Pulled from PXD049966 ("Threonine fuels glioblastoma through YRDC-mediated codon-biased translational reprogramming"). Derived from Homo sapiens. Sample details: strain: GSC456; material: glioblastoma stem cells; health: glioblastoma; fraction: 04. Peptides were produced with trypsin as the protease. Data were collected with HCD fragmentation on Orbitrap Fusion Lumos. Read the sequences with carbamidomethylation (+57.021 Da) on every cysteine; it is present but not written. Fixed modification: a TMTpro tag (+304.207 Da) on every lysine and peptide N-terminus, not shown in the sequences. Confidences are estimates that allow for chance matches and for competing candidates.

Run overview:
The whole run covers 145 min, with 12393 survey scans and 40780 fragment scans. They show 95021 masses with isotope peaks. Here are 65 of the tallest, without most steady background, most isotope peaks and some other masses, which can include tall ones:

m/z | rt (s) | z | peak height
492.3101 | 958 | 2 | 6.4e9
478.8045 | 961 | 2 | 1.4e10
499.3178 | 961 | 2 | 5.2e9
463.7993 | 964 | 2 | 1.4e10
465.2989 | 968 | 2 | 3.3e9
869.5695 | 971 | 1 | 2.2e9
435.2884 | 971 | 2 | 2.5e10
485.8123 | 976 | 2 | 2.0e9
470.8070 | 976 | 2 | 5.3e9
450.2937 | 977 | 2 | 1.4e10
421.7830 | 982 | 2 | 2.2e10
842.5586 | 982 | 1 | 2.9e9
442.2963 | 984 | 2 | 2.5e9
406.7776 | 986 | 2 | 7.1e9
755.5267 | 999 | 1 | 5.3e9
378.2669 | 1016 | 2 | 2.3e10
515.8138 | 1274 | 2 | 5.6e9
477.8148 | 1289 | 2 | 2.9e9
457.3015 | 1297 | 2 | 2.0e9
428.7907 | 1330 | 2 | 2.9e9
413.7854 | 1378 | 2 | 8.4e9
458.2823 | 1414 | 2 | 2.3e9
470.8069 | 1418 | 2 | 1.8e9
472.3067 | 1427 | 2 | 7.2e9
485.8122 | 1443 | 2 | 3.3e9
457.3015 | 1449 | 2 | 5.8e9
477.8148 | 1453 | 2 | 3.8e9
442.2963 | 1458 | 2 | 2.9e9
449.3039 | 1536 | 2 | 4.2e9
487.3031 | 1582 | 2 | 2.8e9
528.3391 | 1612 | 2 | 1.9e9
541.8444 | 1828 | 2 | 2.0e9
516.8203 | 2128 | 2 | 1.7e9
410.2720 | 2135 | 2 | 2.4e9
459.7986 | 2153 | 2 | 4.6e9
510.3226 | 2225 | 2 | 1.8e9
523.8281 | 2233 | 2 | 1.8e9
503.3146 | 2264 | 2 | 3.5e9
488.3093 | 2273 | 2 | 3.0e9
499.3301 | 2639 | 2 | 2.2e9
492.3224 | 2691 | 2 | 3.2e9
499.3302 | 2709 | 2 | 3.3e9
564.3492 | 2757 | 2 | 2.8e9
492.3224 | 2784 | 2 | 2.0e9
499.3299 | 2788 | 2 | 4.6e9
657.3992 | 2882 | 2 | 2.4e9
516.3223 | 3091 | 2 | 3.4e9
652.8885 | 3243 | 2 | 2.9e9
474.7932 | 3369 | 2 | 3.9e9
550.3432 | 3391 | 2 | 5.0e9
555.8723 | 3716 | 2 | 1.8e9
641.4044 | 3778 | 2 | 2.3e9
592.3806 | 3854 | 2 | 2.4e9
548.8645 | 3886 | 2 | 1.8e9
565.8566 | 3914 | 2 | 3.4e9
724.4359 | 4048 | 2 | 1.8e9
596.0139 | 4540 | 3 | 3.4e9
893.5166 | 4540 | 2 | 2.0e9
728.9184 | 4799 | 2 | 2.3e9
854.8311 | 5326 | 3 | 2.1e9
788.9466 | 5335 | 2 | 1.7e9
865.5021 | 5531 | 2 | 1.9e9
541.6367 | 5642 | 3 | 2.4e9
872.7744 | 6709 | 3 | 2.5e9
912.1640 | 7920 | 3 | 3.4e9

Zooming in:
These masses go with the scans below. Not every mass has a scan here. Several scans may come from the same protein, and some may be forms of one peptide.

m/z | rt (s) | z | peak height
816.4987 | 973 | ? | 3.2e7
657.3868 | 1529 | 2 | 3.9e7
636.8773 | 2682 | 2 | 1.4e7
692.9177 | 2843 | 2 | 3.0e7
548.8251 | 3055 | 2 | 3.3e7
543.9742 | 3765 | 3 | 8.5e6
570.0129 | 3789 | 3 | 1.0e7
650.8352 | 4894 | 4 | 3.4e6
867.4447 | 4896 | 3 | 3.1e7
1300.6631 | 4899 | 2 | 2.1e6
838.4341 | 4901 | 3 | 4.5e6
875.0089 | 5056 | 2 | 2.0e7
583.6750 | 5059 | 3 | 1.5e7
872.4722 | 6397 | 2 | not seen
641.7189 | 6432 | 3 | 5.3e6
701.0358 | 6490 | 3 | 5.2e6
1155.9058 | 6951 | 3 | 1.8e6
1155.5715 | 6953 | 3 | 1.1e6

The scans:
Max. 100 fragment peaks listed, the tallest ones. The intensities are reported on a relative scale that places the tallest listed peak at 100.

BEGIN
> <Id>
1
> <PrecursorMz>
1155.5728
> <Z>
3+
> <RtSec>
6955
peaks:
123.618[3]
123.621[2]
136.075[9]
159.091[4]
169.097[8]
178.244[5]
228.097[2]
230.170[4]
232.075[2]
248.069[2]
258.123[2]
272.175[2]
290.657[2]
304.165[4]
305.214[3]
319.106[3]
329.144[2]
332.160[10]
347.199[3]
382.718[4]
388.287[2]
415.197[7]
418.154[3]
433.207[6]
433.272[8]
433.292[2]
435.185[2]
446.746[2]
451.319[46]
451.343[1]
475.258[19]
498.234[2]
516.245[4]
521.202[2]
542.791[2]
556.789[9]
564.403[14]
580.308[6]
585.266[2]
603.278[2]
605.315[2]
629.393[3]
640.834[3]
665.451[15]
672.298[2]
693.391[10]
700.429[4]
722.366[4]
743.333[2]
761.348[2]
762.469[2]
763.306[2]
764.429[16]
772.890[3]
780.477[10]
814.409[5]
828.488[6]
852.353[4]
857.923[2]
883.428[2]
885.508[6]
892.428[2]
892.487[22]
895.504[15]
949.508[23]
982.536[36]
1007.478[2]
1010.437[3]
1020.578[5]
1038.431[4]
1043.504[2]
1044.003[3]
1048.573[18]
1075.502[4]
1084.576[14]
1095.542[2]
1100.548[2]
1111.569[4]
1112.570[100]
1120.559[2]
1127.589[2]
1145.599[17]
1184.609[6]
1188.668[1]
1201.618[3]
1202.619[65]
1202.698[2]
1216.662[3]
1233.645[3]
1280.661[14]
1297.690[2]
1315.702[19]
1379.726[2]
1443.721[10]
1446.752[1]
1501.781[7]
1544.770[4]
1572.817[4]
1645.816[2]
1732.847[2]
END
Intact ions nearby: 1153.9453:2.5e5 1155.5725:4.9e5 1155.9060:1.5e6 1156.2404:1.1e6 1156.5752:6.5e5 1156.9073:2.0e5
Best hit: QM[Oxidation]LAQGYPAYTTSCAWLGYSDDTLK (prob. 0.99)
Source protein: Mitochondrial enolase superfamily member 1 (ENOSF1, Q7L5Y1)
Fragment matches: 451.319 [y1], 564.403 [y2], 665.451 [y3], 780.477 [y4], 895.504 [y5], 982.536 [y6], 1145.599 [y7], 1202.619 [y8], 1315.702 [y9], 1501.781 [y10], 1572.817 [y11], 433.272 [b1], 580.308 [b2], 693.391 [b3], 764.429 [b4], 892.487 [b5], 949.508 [b6], 1112.570 [b7], 1280.661 [b9], 1443.721 [b10], 1544.770 [b11], 1645.816 [b12], 1732.847 [b13], 762.469 [y4-H2O], 1127.589 [y7-H2O], 1184.609 [y8-H2O], 1297.690 [y9-H2O], 857.923 [y12-H2O 2+], 629.393 [b3-CH4SO], 700.429 [b4-CH4SO], 828.488 [b5-CH4SO], 885.508 [b6-CH4SO], 1048.573 [b7-CH4SO], 1095.542 [b7-NH3], 1216.662 [b9-CH4SO], 1379.726 [b10-CH4SO], 1084.576 [a7], 169.097 [PA internal], 232.075 [CA internal], 248.069 [SC internal], 258.123 [AW internal], 319.106 [SCA internal], 332.160 [YPA internal], 418.154 [CAW internal], 433.207 [PAYT internal], 136.075 [imm. Y], 159.091 [imm. W], 305.214 [tag ion]

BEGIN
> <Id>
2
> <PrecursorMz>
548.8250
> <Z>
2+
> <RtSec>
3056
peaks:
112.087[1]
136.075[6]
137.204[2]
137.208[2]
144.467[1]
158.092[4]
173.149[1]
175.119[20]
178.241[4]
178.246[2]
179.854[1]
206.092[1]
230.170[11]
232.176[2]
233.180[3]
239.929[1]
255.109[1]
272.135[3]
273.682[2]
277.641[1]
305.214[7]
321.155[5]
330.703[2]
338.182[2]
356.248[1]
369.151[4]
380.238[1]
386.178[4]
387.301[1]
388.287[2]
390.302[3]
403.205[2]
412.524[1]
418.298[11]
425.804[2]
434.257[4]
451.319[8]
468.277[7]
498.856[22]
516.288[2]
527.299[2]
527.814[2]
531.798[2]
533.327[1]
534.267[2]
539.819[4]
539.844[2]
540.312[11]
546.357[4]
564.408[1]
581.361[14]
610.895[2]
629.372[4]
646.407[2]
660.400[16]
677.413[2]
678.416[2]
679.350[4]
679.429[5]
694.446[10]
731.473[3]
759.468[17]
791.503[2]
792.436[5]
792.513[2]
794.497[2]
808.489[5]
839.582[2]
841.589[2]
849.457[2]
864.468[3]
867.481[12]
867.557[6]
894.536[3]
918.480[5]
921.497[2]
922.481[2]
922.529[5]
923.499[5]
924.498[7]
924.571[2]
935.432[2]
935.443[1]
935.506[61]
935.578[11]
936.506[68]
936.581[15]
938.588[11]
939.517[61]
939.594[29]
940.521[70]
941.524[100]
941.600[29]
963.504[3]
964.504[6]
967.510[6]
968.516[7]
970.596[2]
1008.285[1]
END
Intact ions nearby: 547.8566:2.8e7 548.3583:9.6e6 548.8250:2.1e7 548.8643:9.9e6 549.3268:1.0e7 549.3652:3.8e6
Best hit: LYLGGNR (prob. 0.90)
Source protein: Leucine-rich repeat-containing protein 10B (LRRC10B, A6NIK2)
Fragment matches: 175.119 [y1], 403.205 [y4], 516.288 [y5], 679.350 [y6], 418.298 [b1], 581.361 [b2], 694.446 [b3], 808.489 [b5], 922.529 [b6], 158.092 [y1-NH3], 272.135 [y2-NH3], 386.178 [y4-NH3], 390.302 [a1], 894.536 [a6], 539.819 [p-H2O 2+], 540.312 [p-NH3 2+], 112.087 [imm. R-NH3], 136.075 [imm. Y], 305.214 [tag ion]

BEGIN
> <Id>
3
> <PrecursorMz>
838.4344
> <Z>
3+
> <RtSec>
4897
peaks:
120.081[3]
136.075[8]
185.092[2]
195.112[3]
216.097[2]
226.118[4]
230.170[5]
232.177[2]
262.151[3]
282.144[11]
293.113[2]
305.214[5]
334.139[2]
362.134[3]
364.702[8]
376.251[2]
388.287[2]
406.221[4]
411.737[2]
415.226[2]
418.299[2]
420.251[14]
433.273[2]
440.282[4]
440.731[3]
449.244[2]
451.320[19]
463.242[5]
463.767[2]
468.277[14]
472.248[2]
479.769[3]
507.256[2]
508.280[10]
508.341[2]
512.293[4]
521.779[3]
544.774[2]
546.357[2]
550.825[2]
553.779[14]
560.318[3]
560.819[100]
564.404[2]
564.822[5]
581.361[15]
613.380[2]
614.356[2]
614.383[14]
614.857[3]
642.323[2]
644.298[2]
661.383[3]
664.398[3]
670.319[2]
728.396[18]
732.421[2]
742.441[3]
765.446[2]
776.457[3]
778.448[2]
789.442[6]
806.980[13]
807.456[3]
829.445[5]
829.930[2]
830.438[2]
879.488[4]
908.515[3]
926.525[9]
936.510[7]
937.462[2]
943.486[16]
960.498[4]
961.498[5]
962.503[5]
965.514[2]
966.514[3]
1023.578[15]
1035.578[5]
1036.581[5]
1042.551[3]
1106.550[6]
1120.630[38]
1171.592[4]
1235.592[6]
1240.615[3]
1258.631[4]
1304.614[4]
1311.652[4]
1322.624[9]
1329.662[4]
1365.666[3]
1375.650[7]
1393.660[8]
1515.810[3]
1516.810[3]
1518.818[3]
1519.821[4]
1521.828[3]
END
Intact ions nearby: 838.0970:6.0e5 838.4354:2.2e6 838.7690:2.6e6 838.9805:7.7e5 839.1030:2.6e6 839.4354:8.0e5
Best hit: YLM[Oxidation]TNYESAPPSPQYK (prob. 0.99)
Source protein: Gamma-glutamylcyclotransferase (GGCT, O75223)
Fragment matches: 451.320 [y1], 614.383 [y2], 742.441 [y3], 420.251 [y4 2+], 926.525 [y5], 463.767 [y5 2+], 1023.578 [y6], 512.293 [y6 2+], 1120.630 [y7], 560.819 [y7 2+], 468.277 [b1], 581.361 [b2], 728.396 [b3], 829.445 [b4], 943.486 [b5], 1106.550 [b6], 1235.592 [b7], 1322.624 [b8], 1393.660 [b9], 411.737 [y4-NH3 2+], 908.515 [y5-H2O], 664.398 [b3-CH4SO], 765.446 [b4-CH4SO], 879.488 [b5-CH4SO], 1042.551 [b6-CH4SO], 1171.592 [b7-CH4SO], 1258.631 [b8-CH4SO], 1304.614 [b8-H2O], 1329.662 [b9-CH4SO], 1375.650 [b9-H2O], 440.282 [a1], 1365.666 [a9], 185.092 [PS internal], 195.112 [PP internal], 216.097 [TN internal], 226.118 [PQ internal], 282.144 [PPS internal], 293.113 [YE internal], 507.256 [PPSPQ internal], 670.319 [PPSPQY internal], 136.075 [imm. Y], 305.214 [tag ion]

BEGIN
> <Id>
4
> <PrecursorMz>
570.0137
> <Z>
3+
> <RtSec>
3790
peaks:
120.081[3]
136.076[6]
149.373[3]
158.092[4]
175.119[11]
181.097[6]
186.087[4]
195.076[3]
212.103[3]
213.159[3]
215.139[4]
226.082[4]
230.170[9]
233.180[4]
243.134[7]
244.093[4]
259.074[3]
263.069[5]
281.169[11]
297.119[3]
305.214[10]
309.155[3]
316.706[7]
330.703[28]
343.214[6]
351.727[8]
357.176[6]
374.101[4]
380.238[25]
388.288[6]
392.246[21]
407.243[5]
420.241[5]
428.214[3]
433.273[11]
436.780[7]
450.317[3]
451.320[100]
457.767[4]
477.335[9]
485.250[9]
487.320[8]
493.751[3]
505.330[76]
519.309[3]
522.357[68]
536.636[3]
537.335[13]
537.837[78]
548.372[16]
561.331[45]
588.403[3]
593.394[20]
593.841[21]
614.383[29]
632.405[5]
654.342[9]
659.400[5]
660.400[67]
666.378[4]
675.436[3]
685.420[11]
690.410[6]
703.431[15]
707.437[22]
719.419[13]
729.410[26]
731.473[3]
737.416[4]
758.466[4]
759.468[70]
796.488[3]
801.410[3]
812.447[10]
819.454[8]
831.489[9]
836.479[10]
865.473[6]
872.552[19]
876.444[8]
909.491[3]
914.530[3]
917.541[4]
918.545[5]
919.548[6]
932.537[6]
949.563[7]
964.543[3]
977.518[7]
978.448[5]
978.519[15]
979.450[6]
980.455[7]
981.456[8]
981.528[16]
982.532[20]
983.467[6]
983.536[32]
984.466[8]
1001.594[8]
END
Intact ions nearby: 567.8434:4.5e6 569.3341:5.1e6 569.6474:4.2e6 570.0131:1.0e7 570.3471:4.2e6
Best hit: QQVVLENAAK (prob. 0.99)
Source protein: Exosome complex component 10 (EXOSC10, Q01780)
Fragment matches: 451.320 [y1], 522.357 [y2], 593.394 [y3], 707.437 [y4], 836.479 [y5], 949.563 [y6], 433.273 [b1], 561.331 [b2], 660.400 [b3], 759.468 [b4], 872.552 [b5], 1001.594 [b6], 505.330 [y2-NH3], 690.410 [y4-NH3], 819.454 [y5-NH3], 932.537 [y6-NH3], 632.405 [a3], 731.473 [a4], 158.092 [NA-CO internal], 186.087 [NA internal], 213.159 [VL internal], 215.139 [LE-CO internal], 226.082 [EN-H2O internal], 243.134 [LE internal], 244.093 [EN internal], 357.176 [LEN internal], 428.214 [LENA internal], 305.214 [tag ion]
Apparently also in the isolation window: DVFAQVR (2+), giving 175.119 [y1], 519.309 [b2], 666.378 [b3], 719.419 [y6], 737.416 [b4], 865.473 [b5], 964.543 [b6]

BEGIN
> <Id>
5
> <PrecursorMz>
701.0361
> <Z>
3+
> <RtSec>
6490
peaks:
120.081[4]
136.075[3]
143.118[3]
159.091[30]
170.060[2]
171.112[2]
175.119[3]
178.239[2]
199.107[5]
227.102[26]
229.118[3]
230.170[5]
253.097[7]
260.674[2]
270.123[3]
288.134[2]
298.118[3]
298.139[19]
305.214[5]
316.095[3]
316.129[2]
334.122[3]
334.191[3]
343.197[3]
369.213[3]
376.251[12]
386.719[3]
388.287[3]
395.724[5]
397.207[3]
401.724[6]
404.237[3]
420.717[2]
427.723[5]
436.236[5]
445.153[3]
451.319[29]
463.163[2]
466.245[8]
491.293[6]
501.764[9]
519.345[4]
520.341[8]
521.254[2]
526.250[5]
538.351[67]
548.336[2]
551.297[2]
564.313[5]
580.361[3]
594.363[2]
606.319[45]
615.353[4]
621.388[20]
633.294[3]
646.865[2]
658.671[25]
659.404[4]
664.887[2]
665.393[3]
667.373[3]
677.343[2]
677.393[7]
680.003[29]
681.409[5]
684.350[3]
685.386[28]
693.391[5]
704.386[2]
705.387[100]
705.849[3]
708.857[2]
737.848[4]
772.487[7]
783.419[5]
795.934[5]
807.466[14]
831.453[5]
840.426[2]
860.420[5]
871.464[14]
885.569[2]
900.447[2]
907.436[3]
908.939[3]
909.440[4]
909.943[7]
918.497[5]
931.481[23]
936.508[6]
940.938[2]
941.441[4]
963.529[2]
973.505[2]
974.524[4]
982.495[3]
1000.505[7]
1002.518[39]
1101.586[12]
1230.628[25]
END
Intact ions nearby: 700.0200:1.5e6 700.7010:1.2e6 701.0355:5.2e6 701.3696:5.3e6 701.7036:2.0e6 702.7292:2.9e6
Best hit: WDVPEAVEWM[Oxidation]SK (prob. 0.99)
Source protein: Mitochondrial enolase superfamily member 1 (ENOSF1, Q7L5Y1)
Fragment matches: 451.319 [y1], 538.351 [y2], 685.386 [y3], 343.197 [y3 2+], 871.464 [y4], 436.236 [y4 2+], 1000.505 [y5], 491.293 [b1], 606.319 [b2], 705.387 [b3], 931.481 [b5], 1002.518 [b6], 1101.586 [b7], 1230.628 [b8], 520.341 [y2-H2O], 260.674 [y2-H2O 2+], 621.388 [y3-CH4SO], 667.373 [y3-H2O], 334.191 [y3-H2O 2+], 807.466 [y4-CH4SO], 404.237 [y4-CH4SO 2+], 427.723 [y4-NH3 2+], 936.508 [y5-CH4SO], 982.495 [y5-H2O], 677.393 [a3], 974.524 [a6], 143.118 [AV-CO internal], 171.112 [AV internal], 199.107 [PE-CO internal], 227.102 [PE internal], 229.118 [VE internal], 288.134 [EW-CO internal], 298.118 [EW-H2O internal], 298.139 [PEA internal], 316.129 [EW internal], 334.122 [WM[Oxidation] internal], 397.207 [VPEA internal], 445.153 [EWM[Oxidation]-H2O internal], 463.163 [EWM[Oxidation] internal], 526.250 [PEAVE internal], 159.091 [imm. W], 305.214 [tag ion]

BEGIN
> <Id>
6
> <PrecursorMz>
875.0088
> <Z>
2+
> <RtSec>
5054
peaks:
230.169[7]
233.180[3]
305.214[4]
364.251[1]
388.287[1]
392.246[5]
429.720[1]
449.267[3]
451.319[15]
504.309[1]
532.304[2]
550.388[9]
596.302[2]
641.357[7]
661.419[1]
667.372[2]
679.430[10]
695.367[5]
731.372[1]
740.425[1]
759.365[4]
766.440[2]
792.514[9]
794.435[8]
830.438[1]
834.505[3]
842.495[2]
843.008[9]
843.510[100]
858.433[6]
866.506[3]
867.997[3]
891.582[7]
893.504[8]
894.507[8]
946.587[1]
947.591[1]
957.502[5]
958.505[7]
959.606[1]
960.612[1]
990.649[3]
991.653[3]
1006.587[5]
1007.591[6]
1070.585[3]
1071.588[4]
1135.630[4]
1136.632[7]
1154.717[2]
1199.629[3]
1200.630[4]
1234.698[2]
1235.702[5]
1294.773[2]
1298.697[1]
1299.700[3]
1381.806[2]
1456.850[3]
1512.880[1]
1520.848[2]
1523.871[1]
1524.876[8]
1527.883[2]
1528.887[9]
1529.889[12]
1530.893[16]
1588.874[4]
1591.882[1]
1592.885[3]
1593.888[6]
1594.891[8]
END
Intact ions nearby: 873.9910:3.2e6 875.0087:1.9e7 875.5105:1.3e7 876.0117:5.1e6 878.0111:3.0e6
Best hit: SGM[Oxidation]YVVIEVK (prob. 0.99)
Source protein: Gamma-glutamylcyclotransferase (GGCT, O75223)
Fragment matches: 451.319 [y1], 550.388 [y2], 679.430 [y3], 792.514 [y4], 891.582 [y5], 990.649 [y6], 392.246 [b1], 449.267 [b2], 596.302 [b3], 759.365 [b4], 858.433 [b5], 957.502 [b6], 1070.585 [b7], 1199.629 [b8], 1298.697 [b9], 661.419 [y3-H2O], 532.304 [b3-CH4SO], 695.367 [b4-CH4SO], 794.435 [b5-CH4SO], 893.504 [b6-CH4SO], 1006.587 [b7-CH4SO], 1135.630 [b8-CH4SO], 1234.698 [b9-CH4SO], 364.251 [a1], 731.372 [a4], 830.438 [a5], 843.008 [p-CH4SO 2+], 305.214 [tag ion], 894.507 [b6-CH4SO isotope], 991.653 [y6 isotope], 1200.630 [b8 isotope]

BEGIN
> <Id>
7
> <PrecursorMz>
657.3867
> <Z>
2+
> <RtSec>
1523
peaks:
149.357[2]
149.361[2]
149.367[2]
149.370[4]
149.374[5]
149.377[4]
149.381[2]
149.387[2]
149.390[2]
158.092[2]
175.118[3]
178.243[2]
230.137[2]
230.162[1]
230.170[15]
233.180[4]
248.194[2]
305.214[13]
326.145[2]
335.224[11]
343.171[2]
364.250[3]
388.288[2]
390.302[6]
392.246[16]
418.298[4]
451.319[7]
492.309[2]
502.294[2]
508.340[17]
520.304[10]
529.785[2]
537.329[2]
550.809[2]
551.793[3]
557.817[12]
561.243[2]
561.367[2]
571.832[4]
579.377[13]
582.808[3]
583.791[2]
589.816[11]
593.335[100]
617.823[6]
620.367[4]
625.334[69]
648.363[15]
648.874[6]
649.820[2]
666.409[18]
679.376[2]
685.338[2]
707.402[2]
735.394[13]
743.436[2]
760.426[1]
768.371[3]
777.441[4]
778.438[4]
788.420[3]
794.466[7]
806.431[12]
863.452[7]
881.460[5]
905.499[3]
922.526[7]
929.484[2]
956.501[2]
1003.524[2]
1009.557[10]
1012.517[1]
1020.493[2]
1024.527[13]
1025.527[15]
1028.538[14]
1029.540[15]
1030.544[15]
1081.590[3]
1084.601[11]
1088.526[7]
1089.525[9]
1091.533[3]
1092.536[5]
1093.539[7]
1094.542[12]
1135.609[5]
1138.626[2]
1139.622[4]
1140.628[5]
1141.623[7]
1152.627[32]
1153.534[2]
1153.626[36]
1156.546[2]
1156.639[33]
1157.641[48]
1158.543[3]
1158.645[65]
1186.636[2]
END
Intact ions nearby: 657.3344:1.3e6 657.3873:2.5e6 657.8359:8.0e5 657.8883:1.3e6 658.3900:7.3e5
Best hit: SQQSAGK (prob. 0.99)
Source protein: H/ACA ribonucleoprotein complex subunit DKC1 (DKC1, O60832)
Fragment matches: 451.319 [y1], 508.340 [y2], 579.377 [y3], 666.409 [y4], 794.466 [y5], 922.526 [y6], 392.246 [b1], 520.304 [b2], 648.363 [b3], 735.394 [b4], 806.431 [b5], 863.452 [b6], 561.367 [y3-H2O], 777.441 [y5-NH3], 905.499 [y6-NH3], 502.294 [b2-H2O], 788.420 [b5-H2O], 364.250 [a1], 492.309 [a2], 620.367 [a3], 707.402 [a4], 778.438 [a5], 648.874 [p-NH3 2+], 305.214 [tag ion]

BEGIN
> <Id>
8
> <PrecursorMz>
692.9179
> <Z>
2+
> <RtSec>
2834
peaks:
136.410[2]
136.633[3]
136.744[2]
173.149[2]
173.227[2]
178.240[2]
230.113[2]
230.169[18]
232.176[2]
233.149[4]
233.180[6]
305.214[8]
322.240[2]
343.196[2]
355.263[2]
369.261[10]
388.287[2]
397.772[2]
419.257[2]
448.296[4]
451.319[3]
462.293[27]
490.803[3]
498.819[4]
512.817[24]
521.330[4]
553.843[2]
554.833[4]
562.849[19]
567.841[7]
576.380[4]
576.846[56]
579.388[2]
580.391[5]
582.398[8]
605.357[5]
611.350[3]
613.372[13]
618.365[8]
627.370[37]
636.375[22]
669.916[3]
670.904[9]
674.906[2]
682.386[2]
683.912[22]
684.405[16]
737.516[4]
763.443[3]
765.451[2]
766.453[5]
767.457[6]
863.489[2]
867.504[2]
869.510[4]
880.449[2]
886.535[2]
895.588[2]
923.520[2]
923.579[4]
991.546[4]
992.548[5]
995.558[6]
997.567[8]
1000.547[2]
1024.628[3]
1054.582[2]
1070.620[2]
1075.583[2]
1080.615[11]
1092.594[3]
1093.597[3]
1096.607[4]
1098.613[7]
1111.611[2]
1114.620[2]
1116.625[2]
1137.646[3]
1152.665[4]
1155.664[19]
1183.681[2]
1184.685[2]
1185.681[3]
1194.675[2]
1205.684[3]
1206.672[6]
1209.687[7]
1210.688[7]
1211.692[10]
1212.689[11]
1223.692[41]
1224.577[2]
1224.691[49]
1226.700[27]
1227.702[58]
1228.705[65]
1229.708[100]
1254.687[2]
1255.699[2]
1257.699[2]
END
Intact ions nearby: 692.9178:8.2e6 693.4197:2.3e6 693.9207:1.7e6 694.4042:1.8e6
Best hit: KGETQTL (prob. 0.80); anything else (prob. 0.20)
Source protein: Gamma-glutamylcyclotransferase (GGCT, O75223), if the peptide is right
Fragment matches: 233.149 [y2], 737.516 [b1], 923.579 [b3], 1024.628 [b4], 512.817 [b4 2+], 576.846 [b5 2+], 627.370 [b6 2+], 343.196 [y3-H2O], 567.841 [b5-H2O 2+], 618.365 [b6-H2O 2+], 895.588 [a3], 683.912 [p-H2O 2+], 684.405 [p-NH3 2+], 305.214 [tag ion]

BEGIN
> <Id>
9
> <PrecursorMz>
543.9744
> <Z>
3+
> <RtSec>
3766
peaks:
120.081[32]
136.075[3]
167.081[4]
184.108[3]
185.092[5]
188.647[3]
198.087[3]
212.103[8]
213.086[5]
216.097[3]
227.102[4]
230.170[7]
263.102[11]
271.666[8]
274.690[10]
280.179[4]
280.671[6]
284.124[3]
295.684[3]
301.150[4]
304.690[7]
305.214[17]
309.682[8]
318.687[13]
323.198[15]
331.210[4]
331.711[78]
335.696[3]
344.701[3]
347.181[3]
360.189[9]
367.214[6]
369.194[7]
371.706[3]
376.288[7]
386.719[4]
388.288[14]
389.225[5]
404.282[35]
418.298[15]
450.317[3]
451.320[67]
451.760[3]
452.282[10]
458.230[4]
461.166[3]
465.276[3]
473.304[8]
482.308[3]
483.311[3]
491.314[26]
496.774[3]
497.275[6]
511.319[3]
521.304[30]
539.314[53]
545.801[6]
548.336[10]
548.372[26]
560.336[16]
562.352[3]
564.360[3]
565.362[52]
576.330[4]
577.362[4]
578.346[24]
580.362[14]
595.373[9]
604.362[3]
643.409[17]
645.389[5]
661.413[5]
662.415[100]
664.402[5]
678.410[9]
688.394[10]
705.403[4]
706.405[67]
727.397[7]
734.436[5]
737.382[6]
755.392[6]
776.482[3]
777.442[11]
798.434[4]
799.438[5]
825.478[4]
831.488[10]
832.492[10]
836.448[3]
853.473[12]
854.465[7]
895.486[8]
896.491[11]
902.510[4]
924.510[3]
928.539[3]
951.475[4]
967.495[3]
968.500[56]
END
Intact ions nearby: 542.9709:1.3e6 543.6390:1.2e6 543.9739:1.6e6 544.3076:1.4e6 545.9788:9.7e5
Best hit: VSSQFDPNK (prob. 0.99)
Source protein: Exosome complex component 10 (EXOSC10, Q01780)
Fragment matches: 451.320 [y1], 565.362 [y2], 662.415 [y3], 331.711 [y3 2+], 777.442 [y4], 389.225 [y4 2+], 924.510 [y5], 404.282 [b1], 491.314 [b2], 578.346 [b3], 706.405 [b4], 853.473 [b5], 968.500 [b6], 548.336 [y2-NH3], 645.389 [y3-NH3], 323.198 [y3-NH3 2+], 473.304 [b2-H2O], 560.336 [b3-H2O], 688.394 [b4-H2O], 836.448 [b5-NH3], 951.475 [b6-NH3], 376.288 [a1], 678.410 [a4], 825.478 [a5], 184.108 [PN-CO internal], 185.092 [DP-CO internal], 198.087 [SQ-H2O internal], 212.103 [PN internal], 213.086 [DP internal], 216.097 [SQ internal], 263.102 [FD internal], 120.081 [imm. F], 305.214 [tag ion]

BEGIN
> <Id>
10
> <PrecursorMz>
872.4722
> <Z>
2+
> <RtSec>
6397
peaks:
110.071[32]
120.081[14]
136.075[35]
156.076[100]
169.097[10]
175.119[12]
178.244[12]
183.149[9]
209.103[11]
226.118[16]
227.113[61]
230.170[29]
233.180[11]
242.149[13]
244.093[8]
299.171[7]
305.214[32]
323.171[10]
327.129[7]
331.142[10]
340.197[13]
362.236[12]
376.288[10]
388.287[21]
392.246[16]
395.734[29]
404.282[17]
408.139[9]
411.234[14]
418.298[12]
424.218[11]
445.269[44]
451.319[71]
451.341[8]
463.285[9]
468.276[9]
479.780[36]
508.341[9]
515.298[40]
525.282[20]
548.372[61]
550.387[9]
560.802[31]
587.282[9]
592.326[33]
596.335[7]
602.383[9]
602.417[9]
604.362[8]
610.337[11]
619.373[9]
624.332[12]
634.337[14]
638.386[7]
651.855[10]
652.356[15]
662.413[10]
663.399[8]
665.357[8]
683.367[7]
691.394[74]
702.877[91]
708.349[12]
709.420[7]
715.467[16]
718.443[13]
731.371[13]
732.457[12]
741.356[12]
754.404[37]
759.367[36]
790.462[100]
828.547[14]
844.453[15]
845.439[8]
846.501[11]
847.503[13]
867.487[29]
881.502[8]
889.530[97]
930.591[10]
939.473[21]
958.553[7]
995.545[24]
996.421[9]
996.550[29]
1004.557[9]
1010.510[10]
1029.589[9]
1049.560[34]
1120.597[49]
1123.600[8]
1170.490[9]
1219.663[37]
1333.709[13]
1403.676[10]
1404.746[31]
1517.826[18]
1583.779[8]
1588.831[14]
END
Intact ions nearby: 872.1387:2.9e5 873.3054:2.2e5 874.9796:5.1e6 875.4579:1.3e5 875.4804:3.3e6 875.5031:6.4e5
Best hit: GTEVVVCAVNALAH (prob. 0.99)
Source protein: Mitochondrial enolase superfamily member 1 (ENOSF1, Q7L5Y1)
Fragment matches: 156.076 [y1], 227.113 [y2], 340.197 [y3], 411.234 [y4], 525.282 [y5], 362.236 [b1], 463.285 [b2], 592.326 [b3], 691.394 [b4], 790.462 [b5], 889.530 [b6], 1049.560 [b7], 1120.597 [b8], 1219.663 [b9], 1333.709 [b10], 1404.746 [b11], 1517.826 [b12], 209.103 [y2-H2O], 445.269 [b2-H2O], 663.399 [a4], 299.171 [NAL internal], 331.142 [VCA internal], 110.071 [imm. H], 305.214 [tag ion]

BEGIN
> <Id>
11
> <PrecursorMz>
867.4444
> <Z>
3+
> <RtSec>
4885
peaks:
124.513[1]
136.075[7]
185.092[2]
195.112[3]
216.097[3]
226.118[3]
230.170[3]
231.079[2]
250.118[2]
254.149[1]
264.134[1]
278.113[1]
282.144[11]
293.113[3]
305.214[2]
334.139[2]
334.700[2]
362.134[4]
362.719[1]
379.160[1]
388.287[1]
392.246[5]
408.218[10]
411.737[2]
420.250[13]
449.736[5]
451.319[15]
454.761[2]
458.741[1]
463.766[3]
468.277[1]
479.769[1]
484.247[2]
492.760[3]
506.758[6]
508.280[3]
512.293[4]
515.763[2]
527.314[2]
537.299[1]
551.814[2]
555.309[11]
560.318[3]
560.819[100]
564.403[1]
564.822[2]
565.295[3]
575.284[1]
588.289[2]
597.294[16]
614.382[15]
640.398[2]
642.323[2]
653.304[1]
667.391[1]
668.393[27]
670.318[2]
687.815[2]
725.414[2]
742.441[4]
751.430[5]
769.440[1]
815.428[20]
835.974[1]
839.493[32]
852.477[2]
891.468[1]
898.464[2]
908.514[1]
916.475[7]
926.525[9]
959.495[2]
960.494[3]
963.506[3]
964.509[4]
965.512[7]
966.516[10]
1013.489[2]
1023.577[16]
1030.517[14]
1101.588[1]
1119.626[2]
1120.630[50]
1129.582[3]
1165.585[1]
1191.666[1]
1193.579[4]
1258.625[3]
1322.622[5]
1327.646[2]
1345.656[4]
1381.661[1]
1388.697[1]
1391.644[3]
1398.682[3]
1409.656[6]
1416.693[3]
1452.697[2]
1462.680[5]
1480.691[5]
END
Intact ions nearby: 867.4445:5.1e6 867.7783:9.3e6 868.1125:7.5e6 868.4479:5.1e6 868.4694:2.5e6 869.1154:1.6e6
Relative to scan 3, the neutral mass is about 87.03 Da heavier. Recurring here: scan 3's y3, y4 2+, y5, y5 2+, y6, y6 2+, y7 and y7 2+. Shifted by that mass: scan 3's b1 to 555.309 (b2 here), b2 to 668.393 (b3 here), b3 to 815.428 (b4 here), b4 to 916.475 (b5 here), b5 to 1030.517 (b6 here).
Best hit: SYLM[Oxidation]TNYESAPPSPQYK (prob. 0.99)
Source protein: Gamma-glutamylcyclotransferase (GGCT, O75223)
Fragment matches: 451.319 [y1], 614.382 [y2], 742.441 [y3], 839.493 [y4], 420.250 [y4 2+], 926.525 [y5], 463.766 [y5 2+], 1023.577 [y6], 512.293 [y6 2+], 1120.630 [y7], 560.819 [y7 2+], 1191.666 [y8], 392.246 [b1], 555.309 [b2], 668.393 [b3], 815.428 [b4], 916.475 [b5], 1030.517 [b6], 1193.579 [b7], 1322.622 [b8], 1409.656 [b9], 1480.691 [b10], 725.414 [y3-NH3], 411.737 [y4-NH3 2+], 908.514 [y5-H2O], 454.761 [y5-H2O 2+], 551.814 [y7-H2O 2+], 537.299 [b2-H2O], 751.430 [b4-CH4SO], 852.477 [b5-CH4SO], 898.464 [b5-H2O], 966.516 [b6-CH4SO], 1013.489 [b6-NH3], 1129.582 [b7-CH4SO], 1258.625 [b8-CH4SO], 1345.656 [b9-CH4SO], 1391.644 [b9-H2O], 1416.693 [b10-CH4SO], 1462.680 [b10-H2O], 527.314 [a2], 640.398 [a3], 1165.585 [a7], 1381.661 [a9], 1452.697 [a10], 185.092 [PS internal], 195.112 [PP internal], 216.097 [TN internal], 226.118 [PQ internal], 250.118 [NY-CO internal], 264.134 [PPS-H2O internal], 278.113 [NY internal], 282.144 [PPS internal], 293.113 [YE internal], 379.160 [TNY internal], 670.318 [PPSPQY internal], 136.075 [imm. Y], 305.214 [tag ion]

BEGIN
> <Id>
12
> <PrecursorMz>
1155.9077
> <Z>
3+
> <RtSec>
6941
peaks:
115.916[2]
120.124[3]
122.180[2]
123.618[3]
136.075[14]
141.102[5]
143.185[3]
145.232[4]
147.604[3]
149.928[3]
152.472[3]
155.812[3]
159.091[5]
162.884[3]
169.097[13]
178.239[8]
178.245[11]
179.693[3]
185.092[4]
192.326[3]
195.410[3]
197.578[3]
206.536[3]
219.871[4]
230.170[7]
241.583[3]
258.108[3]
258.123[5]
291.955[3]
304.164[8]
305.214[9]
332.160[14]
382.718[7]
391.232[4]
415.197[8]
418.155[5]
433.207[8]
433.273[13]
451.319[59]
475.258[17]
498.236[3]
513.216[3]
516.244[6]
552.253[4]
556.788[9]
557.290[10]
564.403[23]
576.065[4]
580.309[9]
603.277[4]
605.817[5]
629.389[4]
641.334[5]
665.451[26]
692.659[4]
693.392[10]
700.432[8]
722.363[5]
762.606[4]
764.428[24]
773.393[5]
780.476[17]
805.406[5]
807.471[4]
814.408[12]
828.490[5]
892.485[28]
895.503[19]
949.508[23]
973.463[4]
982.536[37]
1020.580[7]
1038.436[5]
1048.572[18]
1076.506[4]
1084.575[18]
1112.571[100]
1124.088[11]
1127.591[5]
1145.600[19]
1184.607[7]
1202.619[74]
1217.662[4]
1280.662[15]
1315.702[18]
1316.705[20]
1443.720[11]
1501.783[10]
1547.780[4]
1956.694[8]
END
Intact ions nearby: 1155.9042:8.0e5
Best hit: QM[Oxidation]LAQGYPAYTTSCAWLGYSDDTLK as its M+1 isotope (prob. 0.99)
Source protein: Mitochondrial enolase superfamily member 1 (ENOSF1, Q7L5Y1)
Fragment matches: 451.319 [y1], 564.403 [y2], 665.451 [y3], 780.476 [y4], 895.503 [y5], 982.536 [y6], 1145.600 [y7], 1202.619 [y8], 1315.702 [y9], 1501.783 [y10], 433.273 [b1], 580.309 [b2], 693.392 [b3], 764.428 [b4], 892.485 [b5], 949.508 [b6], 1112.571 [b7], 1280.662 [b9], 1443.720 [b10], 1127.591 [y7-H2O], 1184.607 [y8-H2O], 629.389 [b3-CH4SO], 700.432 [b4-CH4SO], 828.490 [b5-CH4SO], 1048.572 [b7-CH4SO], 1084.575 [a7], 141.102 [PA-CO internal], 169.097 [PA internal], 258.123 [AW internal], 332.160 [YPA internal], 418.155 [CAW internal], 433.207 [PAYT internal], 136.075 [imm. Y], 159.091 [imm. W], 305.214 [tag ion], 1316.705 [y9 isotope]

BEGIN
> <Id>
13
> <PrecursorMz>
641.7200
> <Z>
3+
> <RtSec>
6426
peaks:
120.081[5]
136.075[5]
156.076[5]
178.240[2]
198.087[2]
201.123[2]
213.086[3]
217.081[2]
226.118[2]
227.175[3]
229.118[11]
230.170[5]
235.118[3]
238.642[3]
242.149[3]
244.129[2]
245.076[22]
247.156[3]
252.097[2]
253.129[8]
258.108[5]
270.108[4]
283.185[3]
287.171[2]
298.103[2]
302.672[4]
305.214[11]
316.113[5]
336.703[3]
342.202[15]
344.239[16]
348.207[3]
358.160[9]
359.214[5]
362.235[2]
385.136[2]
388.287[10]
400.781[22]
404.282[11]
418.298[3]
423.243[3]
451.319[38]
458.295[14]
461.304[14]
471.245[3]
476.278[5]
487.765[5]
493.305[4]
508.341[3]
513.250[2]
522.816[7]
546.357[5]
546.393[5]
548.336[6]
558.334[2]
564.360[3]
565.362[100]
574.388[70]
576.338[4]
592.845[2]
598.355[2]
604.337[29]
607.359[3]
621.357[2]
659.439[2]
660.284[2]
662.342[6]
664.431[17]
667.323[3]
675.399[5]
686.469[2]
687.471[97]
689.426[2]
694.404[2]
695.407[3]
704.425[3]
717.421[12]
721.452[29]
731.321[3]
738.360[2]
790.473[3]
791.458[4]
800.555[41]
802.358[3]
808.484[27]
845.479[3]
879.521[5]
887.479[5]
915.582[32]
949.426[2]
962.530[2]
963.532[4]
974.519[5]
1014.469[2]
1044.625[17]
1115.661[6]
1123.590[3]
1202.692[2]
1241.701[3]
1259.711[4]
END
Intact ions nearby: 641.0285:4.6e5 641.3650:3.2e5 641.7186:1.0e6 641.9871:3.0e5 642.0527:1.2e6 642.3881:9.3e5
Best hit: VGILLDEASGVNK (prob. 0.99)
Source protein: Exosome complex component 10 (EXOSC10, Q01780)
Fragment matches: 451.319 [y1], 565.362 [y2], 283.185 [y2 2+], 664.431 [y3], 721.452 [y4], 808.484 [y5], 879.521 [y6], 1123.590 [y8], 404.282 [b1], 461.304 [b2], 574.388 [b3], 687.471 [b4], 800.555 [b5], 915.582 [b6], 1044.625 [b7], 1115.661 [b8], 1202.692 [b9], 1259.711 [b10], 548.336 [y2-NH3], 704.425 [y4-NH3], 790.473 [y5-H2O], 791.458 [y5-NH3], 1241.701 [b10-H2O], 546.393 [a3], 201.123 [LD-CO internal], 217.081 [DE-CO internal], 226.118 [SGV-H2O internal], 227.175 [IL internal], 229.118 [LD internal], 244.129 [SGV internal], 245.076 [DE internal], 298.103 [DEA-H2O internal], 316.113 [DEA internal], 342.202 [LLD internal], 358.160 [LDE internal], 471.245 [LLDE internal], 305.214 [tag ion]

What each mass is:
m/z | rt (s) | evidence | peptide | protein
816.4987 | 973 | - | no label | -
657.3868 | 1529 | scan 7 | SQQSAGK | DKC1
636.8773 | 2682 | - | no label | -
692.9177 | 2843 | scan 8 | KGETQTL (uncertain) | GGCT, if the peptide is right
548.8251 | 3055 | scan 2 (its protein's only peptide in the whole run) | LYLGGNR | LRRC10B (rests on one peptide)
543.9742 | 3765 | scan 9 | VSSQFDPNK | EXOSC10
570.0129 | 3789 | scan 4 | QQVVLENAAK | EXOSC10
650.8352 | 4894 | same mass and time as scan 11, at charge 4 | SYLM[Oxidation]TNYESAPPSPQYK | GGCT
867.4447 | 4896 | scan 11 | SYLM[Oxidation]TNYESAPPSPQYK | GGCT
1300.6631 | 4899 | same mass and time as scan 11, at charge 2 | SYLM[Oxidation]TNYESAPPSPQYK | GGCT
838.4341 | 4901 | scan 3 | YLM[Oxidation]TNYESAPPSPQYK | GGCT
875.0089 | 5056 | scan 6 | SGM[Oxidation]YVVIEVK | GGCT
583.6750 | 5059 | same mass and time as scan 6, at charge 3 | SGM[Oxidation]YVVIEVK | GGCT
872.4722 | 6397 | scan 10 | GTEVVVCAVNALAH | ENOSF1
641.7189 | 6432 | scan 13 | VGILLDEASGVNK | EXOSC10
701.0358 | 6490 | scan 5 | WDVPEAVEWM[Oxidation]SK | ENOSF1
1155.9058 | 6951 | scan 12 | QM[Oxidation]LAQGYPAYTTSCAWLGYSDDTLK as its M+1 isotope | ENOSF1
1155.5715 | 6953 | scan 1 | QM[Oxidation]LAQGYPAYTTSCAWLGYSDDTLK | ENOSF1

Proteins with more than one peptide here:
- Scans 1, 5, 10 and 12: 3 peptides of Mitochondrial enolase superfamily member 1 (ENOSF1, Q7L5Y1). These scans cover residues 61-74, 181-205 and 255-266 of its 443 residues.
- Scans 3, 6 and 11: 3 peptides of Gamma-glutamylcyclotransferase (GGCT, O75223). These scans cover residues 102-111 and 124-140 of its 188 residues. Scan 8 may belong here too.
- Scans 4, 9 and 13: 3 peptides of Exosome complex component 10 (EXOSC10, Q01780). These scans cover residues 124-136, 769-778 and 836-844 of its 885 residues.